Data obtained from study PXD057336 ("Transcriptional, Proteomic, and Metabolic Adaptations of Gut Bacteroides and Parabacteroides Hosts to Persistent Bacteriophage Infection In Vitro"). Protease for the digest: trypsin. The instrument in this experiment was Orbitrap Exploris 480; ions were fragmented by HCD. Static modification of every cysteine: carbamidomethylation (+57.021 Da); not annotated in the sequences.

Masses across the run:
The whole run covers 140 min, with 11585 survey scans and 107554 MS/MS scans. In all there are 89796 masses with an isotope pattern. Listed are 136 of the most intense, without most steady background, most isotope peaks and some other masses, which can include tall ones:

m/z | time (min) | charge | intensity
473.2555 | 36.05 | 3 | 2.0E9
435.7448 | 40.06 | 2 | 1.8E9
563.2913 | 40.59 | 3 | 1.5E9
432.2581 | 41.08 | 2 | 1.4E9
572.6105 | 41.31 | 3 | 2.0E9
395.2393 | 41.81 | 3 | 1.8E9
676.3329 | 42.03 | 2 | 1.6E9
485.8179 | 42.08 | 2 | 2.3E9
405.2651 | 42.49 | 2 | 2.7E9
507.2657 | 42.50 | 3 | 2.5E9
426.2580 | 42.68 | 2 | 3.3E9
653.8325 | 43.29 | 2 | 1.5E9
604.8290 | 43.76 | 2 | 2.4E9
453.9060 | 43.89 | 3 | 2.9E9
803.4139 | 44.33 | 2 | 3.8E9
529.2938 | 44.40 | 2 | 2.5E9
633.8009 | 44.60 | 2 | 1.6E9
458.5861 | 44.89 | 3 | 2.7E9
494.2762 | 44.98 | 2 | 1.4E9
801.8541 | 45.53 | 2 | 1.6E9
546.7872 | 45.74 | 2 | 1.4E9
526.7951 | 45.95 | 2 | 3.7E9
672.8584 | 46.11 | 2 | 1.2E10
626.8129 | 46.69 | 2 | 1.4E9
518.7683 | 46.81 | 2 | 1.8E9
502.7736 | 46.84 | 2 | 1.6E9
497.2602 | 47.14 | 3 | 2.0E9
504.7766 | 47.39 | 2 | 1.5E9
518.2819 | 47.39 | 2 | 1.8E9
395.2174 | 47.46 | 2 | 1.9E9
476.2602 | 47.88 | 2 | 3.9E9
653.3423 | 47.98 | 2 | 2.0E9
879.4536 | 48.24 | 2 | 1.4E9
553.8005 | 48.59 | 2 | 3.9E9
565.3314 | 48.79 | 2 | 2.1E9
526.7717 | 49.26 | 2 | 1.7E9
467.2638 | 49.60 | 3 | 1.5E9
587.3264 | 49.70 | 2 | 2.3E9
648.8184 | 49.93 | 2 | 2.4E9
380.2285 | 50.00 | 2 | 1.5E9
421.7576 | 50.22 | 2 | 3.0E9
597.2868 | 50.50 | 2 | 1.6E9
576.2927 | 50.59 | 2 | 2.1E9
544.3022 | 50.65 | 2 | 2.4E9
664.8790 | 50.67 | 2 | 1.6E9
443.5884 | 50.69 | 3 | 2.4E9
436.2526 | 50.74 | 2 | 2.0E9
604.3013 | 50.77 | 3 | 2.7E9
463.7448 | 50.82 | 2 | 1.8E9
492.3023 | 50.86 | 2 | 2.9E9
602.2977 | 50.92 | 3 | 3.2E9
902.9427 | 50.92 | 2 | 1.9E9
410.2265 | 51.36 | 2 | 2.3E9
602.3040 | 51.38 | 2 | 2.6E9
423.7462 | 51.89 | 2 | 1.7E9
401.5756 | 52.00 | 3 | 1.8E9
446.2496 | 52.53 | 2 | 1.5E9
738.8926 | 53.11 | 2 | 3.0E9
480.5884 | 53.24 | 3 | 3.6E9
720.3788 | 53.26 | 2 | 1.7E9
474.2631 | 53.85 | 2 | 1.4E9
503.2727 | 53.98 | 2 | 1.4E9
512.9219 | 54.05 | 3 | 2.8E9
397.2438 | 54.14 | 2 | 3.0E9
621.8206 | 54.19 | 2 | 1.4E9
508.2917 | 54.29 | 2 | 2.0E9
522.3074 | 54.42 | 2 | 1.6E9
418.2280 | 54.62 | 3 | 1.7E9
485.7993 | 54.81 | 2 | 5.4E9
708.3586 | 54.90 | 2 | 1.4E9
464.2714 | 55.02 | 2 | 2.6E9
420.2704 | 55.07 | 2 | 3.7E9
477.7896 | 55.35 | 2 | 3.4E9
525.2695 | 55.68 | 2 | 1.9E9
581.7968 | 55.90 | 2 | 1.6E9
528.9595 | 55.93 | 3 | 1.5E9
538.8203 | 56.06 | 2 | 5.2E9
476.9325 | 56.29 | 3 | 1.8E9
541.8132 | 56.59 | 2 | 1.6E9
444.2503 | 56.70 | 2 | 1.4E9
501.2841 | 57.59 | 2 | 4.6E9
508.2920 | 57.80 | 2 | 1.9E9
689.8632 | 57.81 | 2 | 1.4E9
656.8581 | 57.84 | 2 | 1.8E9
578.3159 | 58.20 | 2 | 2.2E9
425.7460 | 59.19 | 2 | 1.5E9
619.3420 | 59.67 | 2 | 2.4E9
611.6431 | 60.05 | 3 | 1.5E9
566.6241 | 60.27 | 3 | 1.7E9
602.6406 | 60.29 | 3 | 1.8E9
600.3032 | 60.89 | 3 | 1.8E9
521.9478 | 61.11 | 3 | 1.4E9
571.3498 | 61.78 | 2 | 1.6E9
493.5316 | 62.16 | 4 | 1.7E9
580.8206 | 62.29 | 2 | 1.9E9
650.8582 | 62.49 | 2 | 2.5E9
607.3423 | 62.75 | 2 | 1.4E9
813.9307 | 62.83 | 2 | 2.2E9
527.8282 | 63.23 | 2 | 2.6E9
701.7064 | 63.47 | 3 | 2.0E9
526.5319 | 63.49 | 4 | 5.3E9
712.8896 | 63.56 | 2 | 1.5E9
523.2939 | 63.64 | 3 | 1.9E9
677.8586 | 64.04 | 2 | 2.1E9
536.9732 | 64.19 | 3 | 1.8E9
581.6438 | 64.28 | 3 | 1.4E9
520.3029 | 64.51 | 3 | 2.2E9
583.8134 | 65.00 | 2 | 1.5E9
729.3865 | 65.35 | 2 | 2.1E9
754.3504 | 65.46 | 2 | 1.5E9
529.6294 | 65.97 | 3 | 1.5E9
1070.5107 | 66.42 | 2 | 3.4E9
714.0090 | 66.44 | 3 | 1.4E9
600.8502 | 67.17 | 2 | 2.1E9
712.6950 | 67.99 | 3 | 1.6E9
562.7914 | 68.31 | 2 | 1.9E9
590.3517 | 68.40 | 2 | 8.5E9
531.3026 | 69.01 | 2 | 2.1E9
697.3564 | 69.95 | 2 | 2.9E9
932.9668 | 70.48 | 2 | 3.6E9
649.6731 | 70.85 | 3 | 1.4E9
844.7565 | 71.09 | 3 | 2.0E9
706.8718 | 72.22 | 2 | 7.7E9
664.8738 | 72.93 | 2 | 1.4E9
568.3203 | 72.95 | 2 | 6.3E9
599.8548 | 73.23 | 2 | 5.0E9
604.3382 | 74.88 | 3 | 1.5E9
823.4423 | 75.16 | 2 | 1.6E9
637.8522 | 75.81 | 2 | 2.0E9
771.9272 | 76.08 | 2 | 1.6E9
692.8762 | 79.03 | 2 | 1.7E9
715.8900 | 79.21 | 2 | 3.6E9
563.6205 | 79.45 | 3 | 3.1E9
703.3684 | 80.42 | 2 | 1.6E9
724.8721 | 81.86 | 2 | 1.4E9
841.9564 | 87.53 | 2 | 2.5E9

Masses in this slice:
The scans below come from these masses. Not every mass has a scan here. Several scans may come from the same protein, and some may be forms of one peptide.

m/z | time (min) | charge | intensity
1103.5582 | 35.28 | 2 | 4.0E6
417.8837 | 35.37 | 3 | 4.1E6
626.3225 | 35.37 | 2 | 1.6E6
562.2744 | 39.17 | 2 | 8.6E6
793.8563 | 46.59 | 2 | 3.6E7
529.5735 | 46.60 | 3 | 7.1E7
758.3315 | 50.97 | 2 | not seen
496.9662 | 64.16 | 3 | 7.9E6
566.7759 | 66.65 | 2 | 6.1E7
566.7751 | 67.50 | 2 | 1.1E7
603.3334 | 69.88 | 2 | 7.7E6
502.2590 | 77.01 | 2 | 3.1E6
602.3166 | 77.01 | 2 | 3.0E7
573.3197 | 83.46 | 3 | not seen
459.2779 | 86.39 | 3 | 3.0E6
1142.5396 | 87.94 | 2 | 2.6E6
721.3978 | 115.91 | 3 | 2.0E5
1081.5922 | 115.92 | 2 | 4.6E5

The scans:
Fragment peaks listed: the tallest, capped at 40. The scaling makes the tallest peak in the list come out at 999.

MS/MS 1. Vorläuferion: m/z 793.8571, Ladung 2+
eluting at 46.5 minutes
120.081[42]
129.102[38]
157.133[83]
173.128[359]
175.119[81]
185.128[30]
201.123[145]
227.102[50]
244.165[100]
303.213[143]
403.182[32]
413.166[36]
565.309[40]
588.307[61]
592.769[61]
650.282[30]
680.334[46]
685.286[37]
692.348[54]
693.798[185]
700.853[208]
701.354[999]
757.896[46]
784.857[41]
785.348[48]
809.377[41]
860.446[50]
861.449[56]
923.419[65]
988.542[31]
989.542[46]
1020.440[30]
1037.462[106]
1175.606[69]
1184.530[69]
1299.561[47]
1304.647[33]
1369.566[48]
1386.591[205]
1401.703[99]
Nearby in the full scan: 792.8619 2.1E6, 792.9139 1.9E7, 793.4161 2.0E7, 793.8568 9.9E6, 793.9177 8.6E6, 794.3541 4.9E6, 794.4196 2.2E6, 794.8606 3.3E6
Interpreted peaks:
- y1 +R, 175.119
- y2 +K, 303.213
- y4 +FD, 565.309
- y5 +D, 680.334
- y6 +E, 809.377
- y7 +N, 923.419
- y8 +N, 1037.462
- y9 +F, 1184.530
- y9^2+, 592.769
- y10 +D, 1299.561
- y10^2+, 650.282
- y11 +S, 1386.591
- y11^2+, 693.798
- b2 +TV, 201.123
- b4 +SD, 403.182
- y8-17, 1020.440
- y11-17, 1369.566
- y11-17^2+, 685.286
- a2, 173.128
- prec-18^2+, 784.857
- prec-17^2+, 785.348
- imm. F, 120.081
Top candidate: TVSDFNNEDFDKR (99%)
Protein: site-specific DNA-methyltransferase (adenine-specific) (GKD59_09700, A0A6I2MVL8, Parabacteroides distasonis)

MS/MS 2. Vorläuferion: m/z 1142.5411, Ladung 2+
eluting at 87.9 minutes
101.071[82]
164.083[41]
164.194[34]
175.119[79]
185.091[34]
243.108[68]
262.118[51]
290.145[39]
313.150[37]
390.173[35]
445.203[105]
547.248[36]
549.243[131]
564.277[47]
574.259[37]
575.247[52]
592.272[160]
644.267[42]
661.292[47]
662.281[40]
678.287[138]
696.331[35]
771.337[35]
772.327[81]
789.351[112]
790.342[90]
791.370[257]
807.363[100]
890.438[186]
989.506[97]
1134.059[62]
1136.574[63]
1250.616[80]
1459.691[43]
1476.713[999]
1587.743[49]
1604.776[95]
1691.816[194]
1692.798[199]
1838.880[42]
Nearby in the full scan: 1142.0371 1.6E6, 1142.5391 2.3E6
Interpreted peaks:
- y1 +R, 175.119
- y2 +D, 290.145
- y4 +CV, 549.243
- y5 +E, 678.287
- y6 +L, 791.370
- y7 +V, 890.438
- y8 +V, 989.506
- y9 +F, 1136.574
- y10 +N, 1250.616
- y12 +PE, 1476.713
- y13 +Q, 1604.776
- y14 +S, 1691.816
- y15 +F, 1838.880
- b4, 445.203
- b5 +F, 592.272
- b7 +SQ, 807.363
- y12-17, 1459.691
- y13-17, 1587.743
- b2-18, 185.091
- b3-18, 313.150
- b5-18, 574.259
- b5-17, 575.247
- b6-18, 661.292
- b6-17, 662.281
- b7-18, 789.351
- b7-17, 790.342
- a5, 564.277
- internal QN, 243.108
- internal NF, 262.118
- imm. Q, 101.071
Top candidate: TTQNFSQPENFVVLECVDR with an M+1 precursor (99%)
Protein: site-specific DNA-methyltransferase (adenine-specific) (GKD59_09700, A0A6I2MVL8, Parabacteroides distasonis)

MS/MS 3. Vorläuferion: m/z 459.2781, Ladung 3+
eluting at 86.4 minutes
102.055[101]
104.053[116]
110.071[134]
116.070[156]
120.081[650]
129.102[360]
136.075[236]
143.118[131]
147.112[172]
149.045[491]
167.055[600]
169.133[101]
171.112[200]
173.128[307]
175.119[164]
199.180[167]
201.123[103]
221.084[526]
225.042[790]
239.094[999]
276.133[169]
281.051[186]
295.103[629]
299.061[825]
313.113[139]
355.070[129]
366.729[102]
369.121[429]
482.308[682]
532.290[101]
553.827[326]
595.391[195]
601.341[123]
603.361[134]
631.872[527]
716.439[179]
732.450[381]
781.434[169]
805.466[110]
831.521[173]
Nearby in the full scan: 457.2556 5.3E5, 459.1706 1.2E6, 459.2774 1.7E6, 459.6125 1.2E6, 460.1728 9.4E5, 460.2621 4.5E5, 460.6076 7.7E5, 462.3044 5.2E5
Interpreted peaks:
- y1 +R, 175.119
- y4 +PPL, 482.308
- y5 +L, 595.391
- y6 +H, 732.450
- y6^2+, 366.729
- y7 +V, 831.521
- y9^2+ +FQ, 553.827
- y10^2+ +V, 603.361
- y11^2+ +G, 631.872
- b2 +LG, 171.112
- b7, 781.434
- a2, 143.118
- imm. H, 110.071
- imm. F, 120.081
Top candidate: LGVFQVHLPPLR (99%)
Protein: Nitrogen regulation protein NR(I) (glnG, A0A6N2XBA3, Bacteroides intestinalis)

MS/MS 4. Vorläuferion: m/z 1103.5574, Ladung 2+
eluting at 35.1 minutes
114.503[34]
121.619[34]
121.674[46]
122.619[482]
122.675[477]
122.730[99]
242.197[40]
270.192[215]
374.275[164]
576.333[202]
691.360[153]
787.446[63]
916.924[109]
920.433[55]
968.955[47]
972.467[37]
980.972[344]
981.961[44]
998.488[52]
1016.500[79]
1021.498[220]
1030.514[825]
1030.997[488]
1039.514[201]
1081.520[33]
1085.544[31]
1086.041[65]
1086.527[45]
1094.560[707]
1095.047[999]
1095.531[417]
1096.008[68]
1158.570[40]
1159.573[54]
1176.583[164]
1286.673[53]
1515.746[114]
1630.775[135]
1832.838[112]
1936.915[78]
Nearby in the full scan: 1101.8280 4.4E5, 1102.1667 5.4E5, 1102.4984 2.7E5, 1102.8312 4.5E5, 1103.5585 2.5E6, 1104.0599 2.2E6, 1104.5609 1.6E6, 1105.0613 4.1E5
Interpreted peaks: nothing assigned
Top candidate: unidentified

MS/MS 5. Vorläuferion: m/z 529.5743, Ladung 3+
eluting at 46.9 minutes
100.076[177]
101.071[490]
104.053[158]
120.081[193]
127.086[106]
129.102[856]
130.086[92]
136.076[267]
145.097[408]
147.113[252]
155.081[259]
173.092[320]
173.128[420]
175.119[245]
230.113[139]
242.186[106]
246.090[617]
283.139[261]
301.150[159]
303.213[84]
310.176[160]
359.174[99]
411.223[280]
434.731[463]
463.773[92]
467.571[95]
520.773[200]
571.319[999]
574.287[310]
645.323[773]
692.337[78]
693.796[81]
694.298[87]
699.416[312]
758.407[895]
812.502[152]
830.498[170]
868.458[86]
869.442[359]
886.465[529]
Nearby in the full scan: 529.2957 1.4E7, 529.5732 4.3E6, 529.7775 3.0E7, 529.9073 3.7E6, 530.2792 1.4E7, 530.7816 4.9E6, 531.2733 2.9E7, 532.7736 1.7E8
The same neutral mass as scan 1, in a different charge state and at about the same time. The peaks in common include scan 1's y1, y2 and y11^2+.
Interpreted peaks:
- y1 +R, 175.119
- y2 +K, 303.213
- y11^2+, 693.796
- a2, 173.128
- imm. F, 120.081
- y11^2+ iso1, 694.298
Top candidate: TVSDFNNEDFDKR (90%)
Protein: site-specific DNA-methyltransferase (adenine-specific) (GKD59_09700, A0A6I2MVL8, Parabacteroides distasonis)
Looks chimeric with: ATQLAYTYK [z=2] - y1 147.113, b2 173.092, b3 301.150, y2 310.176, y3 411.223, y4 574.287, y5 645.323, y6 758.407, y7 886.465

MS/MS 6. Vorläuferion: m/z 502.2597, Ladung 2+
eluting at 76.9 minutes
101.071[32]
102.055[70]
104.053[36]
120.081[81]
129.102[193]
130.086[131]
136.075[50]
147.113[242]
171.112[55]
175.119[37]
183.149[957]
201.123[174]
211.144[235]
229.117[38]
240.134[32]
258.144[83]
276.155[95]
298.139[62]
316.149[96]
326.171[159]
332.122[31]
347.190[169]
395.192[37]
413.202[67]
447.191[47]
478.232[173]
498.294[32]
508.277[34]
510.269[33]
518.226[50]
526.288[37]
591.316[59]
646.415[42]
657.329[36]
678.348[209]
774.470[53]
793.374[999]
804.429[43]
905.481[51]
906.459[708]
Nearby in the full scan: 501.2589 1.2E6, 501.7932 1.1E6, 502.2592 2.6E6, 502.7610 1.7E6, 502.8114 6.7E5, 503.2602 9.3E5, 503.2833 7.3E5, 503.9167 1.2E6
Interpreted peaks:
- y1 +K, 147.113
- y2 +E, 276.155
- y3 +A, 347.190
- y4 +M, 478.232
- y5 +I, 591.316
- y6 +S, 678.348
- y7 +D, 793.374
- y8 +L, 906.459
- b2 +PL, 211.144
- b3 +D, 326.171
- b4 +S, 413.202
- b5 +I, 526.288
- b6 +M, 657.329
- y1-18, 129.102
- y1-17, 130.086
- y2-18, 258.144
- b4-18, 395.192
- b5-18, 508.277
- a2, 183.149
- a5, 498.294
- internal SI, 201.123
- internal LD, 229.117
- internal LDS-18, 298.139
- internal LDS, 316.149
- internal DSIM, 447.191
- imm. E, 102.055
- imm. M, 104.053
Top candidate: PLDSIMAEK (99%)
Protein: site-specific DNA-methyltransferase (adenine-specific) (GKD59_09700, A0A6I2MVL8, Parabacteroides distasonis)

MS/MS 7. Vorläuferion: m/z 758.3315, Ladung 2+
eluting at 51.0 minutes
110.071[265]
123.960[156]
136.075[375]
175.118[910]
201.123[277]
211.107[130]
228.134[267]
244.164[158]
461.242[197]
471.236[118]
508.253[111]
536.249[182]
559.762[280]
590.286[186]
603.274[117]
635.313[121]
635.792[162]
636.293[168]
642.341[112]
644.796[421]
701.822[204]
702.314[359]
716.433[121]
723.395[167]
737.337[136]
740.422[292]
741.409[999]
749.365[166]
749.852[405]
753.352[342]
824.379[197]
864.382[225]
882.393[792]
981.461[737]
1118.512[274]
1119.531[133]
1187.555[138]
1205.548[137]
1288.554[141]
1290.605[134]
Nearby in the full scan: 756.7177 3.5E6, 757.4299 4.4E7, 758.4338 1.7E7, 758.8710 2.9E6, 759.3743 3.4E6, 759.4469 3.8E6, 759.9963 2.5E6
Interpreted peaks:
- y4, 461.242
- y5 +E, 590.286
- y6 +F, 737.337
- y7 +S, 824.379
- b2-18, 211.107
- a2, 201.123
- imm. Y, 136.075
Top candidate: EVYDNASFEENAK (90%)
Protein: site-specific DNA-methyltransferase (adenine-specific) (GKD59_09700, A0A6I2MVL8, Parabacteroides distasonis)

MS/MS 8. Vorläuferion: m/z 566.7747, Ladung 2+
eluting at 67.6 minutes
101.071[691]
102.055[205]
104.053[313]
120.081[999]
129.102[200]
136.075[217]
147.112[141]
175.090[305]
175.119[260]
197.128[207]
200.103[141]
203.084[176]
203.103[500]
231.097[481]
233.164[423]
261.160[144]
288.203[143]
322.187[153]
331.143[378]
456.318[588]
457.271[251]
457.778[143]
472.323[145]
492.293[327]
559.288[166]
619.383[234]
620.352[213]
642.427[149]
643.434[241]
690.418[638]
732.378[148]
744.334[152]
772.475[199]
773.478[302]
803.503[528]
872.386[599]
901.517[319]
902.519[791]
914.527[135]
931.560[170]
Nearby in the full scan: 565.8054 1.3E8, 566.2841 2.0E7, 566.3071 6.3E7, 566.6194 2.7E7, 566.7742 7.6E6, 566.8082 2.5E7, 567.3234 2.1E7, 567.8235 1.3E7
Interpreted peaks:
- y1 +R, 175.119
- y7, 872.386
- b2 +FL, 261.160
- a2, 233.164
- imm. E, 102.055
- imm. F, 120.081
- imm. Y, 136.075
Top candidate: FLGYEFSNR (80%); other (20%)
Protein: site-specific DNA-methyltransferase (adenine-specific) (GKD59_09700, A0A6I2MVL8, Parabacteroides distasonis), if the peptide is right
Looks chimeric with: MAQIAYPVIK [z=2] - y1 147.112, b2 203.084, b3 331.143, y4 456.318, y5 619.383, y6 690.418, y7 803.503, y8 931.560

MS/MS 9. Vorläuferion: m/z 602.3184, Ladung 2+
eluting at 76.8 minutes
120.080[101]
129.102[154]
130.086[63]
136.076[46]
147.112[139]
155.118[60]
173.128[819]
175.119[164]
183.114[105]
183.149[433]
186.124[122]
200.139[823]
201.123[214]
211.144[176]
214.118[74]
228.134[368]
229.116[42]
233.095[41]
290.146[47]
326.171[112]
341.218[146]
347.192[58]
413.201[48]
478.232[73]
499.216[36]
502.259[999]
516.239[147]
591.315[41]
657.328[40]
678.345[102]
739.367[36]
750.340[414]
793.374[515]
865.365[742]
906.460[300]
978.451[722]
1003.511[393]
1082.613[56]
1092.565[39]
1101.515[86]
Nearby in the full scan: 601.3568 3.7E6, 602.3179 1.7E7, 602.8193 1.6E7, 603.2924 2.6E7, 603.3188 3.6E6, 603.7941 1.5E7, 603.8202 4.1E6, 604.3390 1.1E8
Relative to scan 6, the neutral mass is about 200.12 Da heavier. The two peak together, so the shorter may have broken off the longer in the ion source. Recurring here: scan 6's y1, y3, y4, y5, y6, y7 and y8.
Interpreted peaks:
- y1 +K, 147.112
- y3 +AE, 347.192
- y4 +M, 478.232
- y5 +I, 591.315
- y6 +S, 678.345
- y7 +D, 793.374
- y8 +L, 906.460
- y9 +P, 1003.511
- y9^2+, 502.259
- b2 +SL, 201.123
- y1-18, 129.102
- y1-17, 130.086
- b2-18, 183.114
- a2, 173.128
- internal LP-28, 183.149
- internal LP, 211.144
- internal LD, 229.116
- internal PLD, 326.171
- internal PLDS, 413.201
- internal PLDSIM, 657.328
Top candidate: SLPLDSIMAEK (99%)
Protein: site-specific DNA-methyltransferase (adenine-specific) (GKD59_09700, A0A6I2MVL8, Parabacteroides distasonis)
Looks chimeric with: NLLDFSPEDR [z=2] - y1 175.119, b2 228.134, y2 290.146, b3 341.218, y4 516.239, y6 750.340, y7 865.365, y8 978.451

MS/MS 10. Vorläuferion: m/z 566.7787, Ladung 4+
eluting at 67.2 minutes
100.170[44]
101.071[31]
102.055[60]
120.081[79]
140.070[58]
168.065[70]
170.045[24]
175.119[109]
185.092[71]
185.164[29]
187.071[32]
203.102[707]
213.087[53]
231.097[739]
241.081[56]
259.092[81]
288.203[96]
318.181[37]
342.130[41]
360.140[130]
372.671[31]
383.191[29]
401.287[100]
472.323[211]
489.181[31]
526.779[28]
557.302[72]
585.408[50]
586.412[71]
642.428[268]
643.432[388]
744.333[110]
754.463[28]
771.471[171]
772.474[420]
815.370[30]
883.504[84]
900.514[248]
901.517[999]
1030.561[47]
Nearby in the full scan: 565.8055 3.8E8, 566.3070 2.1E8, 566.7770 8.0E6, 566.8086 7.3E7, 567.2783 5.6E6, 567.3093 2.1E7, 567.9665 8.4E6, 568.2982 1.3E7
Interpreted peaks: nothing assigned
Top candidate: not identified
Some peaks fit a peptide that may have been co-isolated: TEEEGLALIR [z=2] - y1 175.119, b2 231.097, y2 288.203, b3 360.140, y3 401.287, y4 472.323, b4 489.181, y5 585.408, y6 642.428, y7 771.471, y8 900.514

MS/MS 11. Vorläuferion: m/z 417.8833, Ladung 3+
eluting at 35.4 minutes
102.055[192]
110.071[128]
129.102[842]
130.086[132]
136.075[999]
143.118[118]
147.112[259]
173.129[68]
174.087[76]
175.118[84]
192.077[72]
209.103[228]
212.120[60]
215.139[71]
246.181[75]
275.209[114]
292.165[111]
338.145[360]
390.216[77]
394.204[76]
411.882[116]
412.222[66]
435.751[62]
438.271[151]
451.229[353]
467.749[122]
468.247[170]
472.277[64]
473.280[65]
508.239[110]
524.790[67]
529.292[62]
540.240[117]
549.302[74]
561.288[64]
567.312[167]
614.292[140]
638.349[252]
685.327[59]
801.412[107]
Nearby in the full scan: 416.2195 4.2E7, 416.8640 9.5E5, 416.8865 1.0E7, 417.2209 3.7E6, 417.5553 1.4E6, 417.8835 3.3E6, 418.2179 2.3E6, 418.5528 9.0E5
Interpreted peaks:
- y1 +K, 147.112
- y2 +K, 275.209
- y3 +Y, 438.271
- y4 +E, 567.312
- y5 +A, 638.349
- y6 +Y, 801.412
- y9^3+ +HEI, 394.204
- b2 +AH, 209.103
- b3 +E, 338.145
- b4 +I, 451.229
- b5 +Y, 614.292
- b6 +A, 685.327
- y1-18, 129.102
- y1-17, 130.086
- y4-18, 549.302
- prec-18^3+, 411.882
- internal YK, 292.165
- imm. E, 102.055
- imm. H, 110.071
- imm. Y, 136.075
Top candidate: AHEIYAEYKK (99%)
Protein: site-specific DNA-methyltransferase (adenine-specific) (GKD59_09700, A0A6I2MVL8, Parabacteroides distasonis)

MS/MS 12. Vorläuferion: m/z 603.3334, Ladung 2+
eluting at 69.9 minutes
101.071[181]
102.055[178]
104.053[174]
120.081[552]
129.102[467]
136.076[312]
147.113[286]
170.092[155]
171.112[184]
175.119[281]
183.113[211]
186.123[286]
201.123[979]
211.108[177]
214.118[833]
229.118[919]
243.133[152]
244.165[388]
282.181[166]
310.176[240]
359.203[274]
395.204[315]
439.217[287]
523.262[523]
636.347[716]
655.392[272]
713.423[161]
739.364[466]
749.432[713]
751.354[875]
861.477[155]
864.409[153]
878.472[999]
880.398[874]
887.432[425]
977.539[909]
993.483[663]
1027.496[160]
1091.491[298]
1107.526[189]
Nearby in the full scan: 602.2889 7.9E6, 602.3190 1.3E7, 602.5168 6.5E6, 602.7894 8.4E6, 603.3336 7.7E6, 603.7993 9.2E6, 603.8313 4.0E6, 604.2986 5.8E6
Interpreted peaks:
- y1 +R, 175.119
- y3 +GY, 395.204
- y4 +Q, 523.262
- y5 +I, 636.347
- y6 +L, 749.432
- y7 +E, 878.472
- y8 +V, 977.539
- b2 +EV, 229.118
- b2-18, 211.108
- b3-18, 310.176
- b4-18, 439.217
- a1, 102.055
- a2, 201.123
- internal EL, 243.133
- imm. Q, 101.071
- imm. Y, 136.076
Top candidate: EVVELIQGYR (90%)
Protein: site-specific DNA-methyltransferase (adenine-specific) (GKD59_09700, A0A6I2MVL8, Parabacteroides distasonis)
Looks chimeric with: VNLEFNMPSR [z=2] - b2 214.118, y3 359.203, y6 751.354, y7 880.398, y8 993.483, y9 1107.526

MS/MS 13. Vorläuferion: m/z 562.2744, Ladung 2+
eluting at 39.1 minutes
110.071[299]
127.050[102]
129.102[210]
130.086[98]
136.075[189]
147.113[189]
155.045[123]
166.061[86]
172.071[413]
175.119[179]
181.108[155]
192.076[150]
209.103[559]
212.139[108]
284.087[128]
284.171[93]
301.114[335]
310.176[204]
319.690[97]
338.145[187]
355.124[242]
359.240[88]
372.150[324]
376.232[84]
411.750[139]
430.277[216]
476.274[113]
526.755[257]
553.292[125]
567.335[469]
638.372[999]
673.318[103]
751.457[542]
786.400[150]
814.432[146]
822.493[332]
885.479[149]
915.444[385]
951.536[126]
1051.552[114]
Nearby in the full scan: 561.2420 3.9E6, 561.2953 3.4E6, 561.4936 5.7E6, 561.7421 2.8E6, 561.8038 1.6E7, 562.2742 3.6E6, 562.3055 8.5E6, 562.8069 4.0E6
Compared with scan 11, this peptide measures about 128.09 Da lighter. The peaks in common include scan 11's b2, b3 and y1. Shifted by that mass: scan 11's y3 to 310.176 (y2 here), y6 to 673.318 (y5 here).
Interpreted peaks:
- y1 +K, 147.113
- y2 +Y, 310.176
- y5 +YAE, 673.318
- y6 +I, 786.400
- y7 +E, 915.444
- y8^2+ +H, 526.755
- b2 +AH, 209.103
- b3 +E, 338.145
- y1-18, 129.102
- y1-17, 130.086
- a2, 181.108
- imm. H, 110.071
- imm. Y, 136.075
Top candidate: AHEIYAEYK (99%)
Protein: site-specific DNA-methyltransferase (adenine-specific) (GKD59_09700, A0A6I2MVL8, Parabacteroides distasonis)
Looks chimeric with: GNEAIAHAAIR [z=2] - b2 172.071, y1 175.119, b3 301.114, y3 359.240, b4 372.150, y4 430.277, y5 567.335, y6 638.372, y7 751.457, y8 822.493, y9 951.536

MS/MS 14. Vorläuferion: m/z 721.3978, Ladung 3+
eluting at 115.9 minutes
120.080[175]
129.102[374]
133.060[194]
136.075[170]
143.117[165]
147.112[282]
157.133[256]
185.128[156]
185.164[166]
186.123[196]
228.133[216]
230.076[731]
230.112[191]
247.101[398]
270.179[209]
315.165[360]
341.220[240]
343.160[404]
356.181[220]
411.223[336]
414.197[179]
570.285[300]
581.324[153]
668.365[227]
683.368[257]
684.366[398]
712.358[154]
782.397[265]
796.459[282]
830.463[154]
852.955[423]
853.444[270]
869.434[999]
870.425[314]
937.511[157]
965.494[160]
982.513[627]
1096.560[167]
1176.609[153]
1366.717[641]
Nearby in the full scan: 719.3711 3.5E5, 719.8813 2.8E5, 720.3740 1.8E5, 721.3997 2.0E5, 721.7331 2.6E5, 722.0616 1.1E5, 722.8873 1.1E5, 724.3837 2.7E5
Interpreted peaks:
- y1 +K, 147.112
- y3 +YT, 411.223
- y5 +GI, 581.324
- y6 +S, 668.365
- y7 +N, 782.397
- y8 +S, 869.434
- y9 +L, 982.513
- y13, 1366.717
- b3 +DGG, 230.076
- b4 +I, 343.160
- b5 +A, 414.197
- b7 +GV, 570.285
- b8 +I, 683.368
- b9 +L, 796.459
- y1-18, 129.102
- y9-17, 965.494
- a4, 315.165
- internal IA-28, 157.133
- internal IA, 185.128
- internal GGI, 228.133
- internal GVI, 270.179
- imm. Y, 136.075
Top candidate: DGGIAGVILPSSILSNSGIYTK (99%)
Protein: site-specific DNA-methyltransferase (adenine-specific) (GKD59_09700, A0A6I2MVL8, Parabacteroides distasonis)

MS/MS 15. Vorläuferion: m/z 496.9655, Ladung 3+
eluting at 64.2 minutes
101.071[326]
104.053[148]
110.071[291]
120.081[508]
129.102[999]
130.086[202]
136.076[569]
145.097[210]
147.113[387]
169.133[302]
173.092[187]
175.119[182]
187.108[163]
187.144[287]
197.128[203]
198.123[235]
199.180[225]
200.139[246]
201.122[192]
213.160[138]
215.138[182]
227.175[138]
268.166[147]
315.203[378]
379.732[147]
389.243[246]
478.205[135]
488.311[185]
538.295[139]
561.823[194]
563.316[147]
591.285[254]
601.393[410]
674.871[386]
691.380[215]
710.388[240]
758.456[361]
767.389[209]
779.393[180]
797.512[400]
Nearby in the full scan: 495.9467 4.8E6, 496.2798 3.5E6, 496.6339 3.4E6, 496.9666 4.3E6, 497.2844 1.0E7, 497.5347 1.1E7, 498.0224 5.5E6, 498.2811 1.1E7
Interpreted peaks: nothing assigned
Top candidate: unassigned

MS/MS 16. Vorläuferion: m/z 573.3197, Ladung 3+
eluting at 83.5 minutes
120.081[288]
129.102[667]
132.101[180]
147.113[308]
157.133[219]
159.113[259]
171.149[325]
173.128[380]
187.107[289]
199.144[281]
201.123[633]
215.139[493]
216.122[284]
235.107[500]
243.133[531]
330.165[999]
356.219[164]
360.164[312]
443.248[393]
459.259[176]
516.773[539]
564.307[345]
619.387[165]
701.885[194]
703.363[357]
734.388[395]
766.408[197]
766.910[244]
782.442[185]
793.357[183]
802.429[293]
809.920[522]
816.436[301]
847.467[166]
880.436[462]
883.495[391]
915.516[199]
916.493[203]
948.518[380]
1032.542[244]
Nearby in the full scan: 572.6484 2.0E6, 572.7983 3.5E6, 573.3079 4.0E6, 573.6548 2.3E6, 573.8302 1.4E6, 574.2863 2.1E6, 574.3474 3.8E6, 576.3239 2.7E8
Interpreted peaks: nothing assigned
Top candidate: no reliable match

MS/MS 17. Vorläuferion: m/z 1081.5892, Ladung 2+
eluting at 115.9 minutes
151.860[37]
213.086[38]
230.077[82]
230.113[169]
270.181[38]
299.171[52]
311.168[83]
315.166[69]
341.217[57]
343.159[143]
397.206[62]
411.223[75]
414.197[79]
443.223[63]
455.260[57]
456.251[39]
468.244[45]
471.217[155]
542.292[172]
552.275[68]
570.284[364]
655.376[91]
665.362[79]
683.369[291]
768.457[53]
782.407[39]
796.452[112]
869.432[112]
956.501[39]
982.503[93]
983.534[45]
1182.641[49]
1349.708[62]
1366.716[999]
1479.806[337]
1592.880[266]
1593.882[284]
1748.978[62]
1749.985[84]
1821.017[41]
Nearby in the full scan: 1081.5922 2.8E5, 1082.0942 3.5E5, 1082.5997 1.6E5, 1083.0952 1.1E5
The same neutral mass as scan 14, in a different charge state and at about the same time. Recurring here: that scan's b7, b8, b9, y3, y7, y8, y9 and y13.
Interpreted peaks:
- y3 +YTK, 411.223
- y7, 782.407
- y8 +S, 869.432
- y9 +L, 982.503
- y11 +SI, 1182.641
- y13 +PS, 1366.716
- y14 +L, 1479.806
- y15 +I, 1592.880
- y17 +GV, 1748.978
- b3 +DGG, 230.077
- b4 +I, 343.159
- b5 +A, 414.197
- b6 +G, 471.217
- b7 +V, 570.284
- b8 +I, 683.369
- b9 +L, 796.452
- y13-17, 1349.708
- b7-18, 552.275
- b8-18, 665.362
- a4, 315.166
- a6, 443.223
- a7, 542.292
- a8, 655.376
- a9, 768.457
- internal GVI, 270.181
- internal GGIA, 299.171
- internal IAGV, 341.217
- y15 iso1, 1593.882
- y17 iso1, 1749.985
Top candidate: DGGIAGVILPSSILSNSGIYTK (98%)
Protein: site-specific DNA-methyltransferase (adenine-specific) (GKD59_09700, A0A6I2MVL8, Parabacteroides distasonis)

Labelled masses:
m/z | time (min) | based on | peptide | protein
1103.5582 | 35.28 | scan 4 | no label | -
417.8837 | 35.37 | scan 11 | AHEIYAEYKK | site-specific DNA-methyltransferase (adenine-specific) (A0A6I2MVL8)
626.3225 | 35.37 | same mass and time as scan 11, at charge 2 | AHEIYAEYKK | site-specific DNA-methyltransferase (adenine-specific) (A0A6I2MVL8)
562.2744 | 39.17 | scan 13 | AHEIYAEYK | site-specific DNA-methyltransferase (adenine-specific) (A0A6I2MVL8)
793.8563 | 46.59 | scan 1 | TVSDFNNEDFDKR | site-specific DNA-methyltransferase (adenine-specific) (A0A6I2MVL8)
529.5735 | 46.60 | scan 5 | TVSDFNNEDFDKR | site-specific DNA-methyltransferase (adenine-specific) (A0A6I2MVL8)
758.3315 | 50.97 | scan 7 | EVYDNASFEENAK | site-specific DNA-methyltransferase (adenine-specific) (A0A6I2MVL8)
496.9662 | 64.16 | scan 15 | no label | -
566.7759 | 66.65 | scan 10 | no label | -
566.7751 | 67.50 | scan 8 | FLGYEFSNR (uncertain) | site-specific DNA-methyltransferase (adenine-specific) (A0A6I2MVL8), if the peptide is right
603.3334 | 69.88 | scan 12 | EVVELIQGYR | site-specific DNA-methyltransferase (adenine-specific) (A0A6I2MVL8)
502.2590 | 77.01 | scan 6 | PLDSIMAEK | site-specific DNA-methyltransferase (adenine-specific) (A0A6I2MVL8)
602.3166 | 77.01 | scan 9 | SLPLDSIMAEK | site-specific DNA-methyltransferase (adenine-specific) (A0A6I2MVL8)
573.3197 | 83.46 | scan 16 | no label | -
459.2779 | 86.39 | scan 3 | LGVFQVHLPPLR | glnG
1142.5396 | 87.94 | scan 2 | TTQNFSQPENFVVLECVDR with an M+1 precursor | site-specific DNA-methyltransferase (adenine-specific) (A0A6I2MVL8)
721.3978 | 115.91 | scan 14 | DGGIAGVILPSSILSNSGIYTK | site-specific DNA-methyltransferase (adenine-specific) (A0A6I2MVL8)
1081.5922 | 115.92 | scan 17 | DGGIAGVILPSSILSNSGIYTK | site-specific DNA-methyltransferase (adenine-specific) (A0A6I2MVL8)

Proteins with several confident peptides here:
- Scans 1, 2, 5, 6, 7, 9, 11, 12, 13, 14 and 17: 9 peptides of site-specific DNA-methyltransferase (adenine-specific) (GKD59_09700, A0A6I2MVL8, Parabacteroides distasonis). These scans cover residues 55-73, 305-317, 348-360, 364-373, 415-425, 604-625 and 723-732 of its 1225 residues. Scan 8 may belong here too.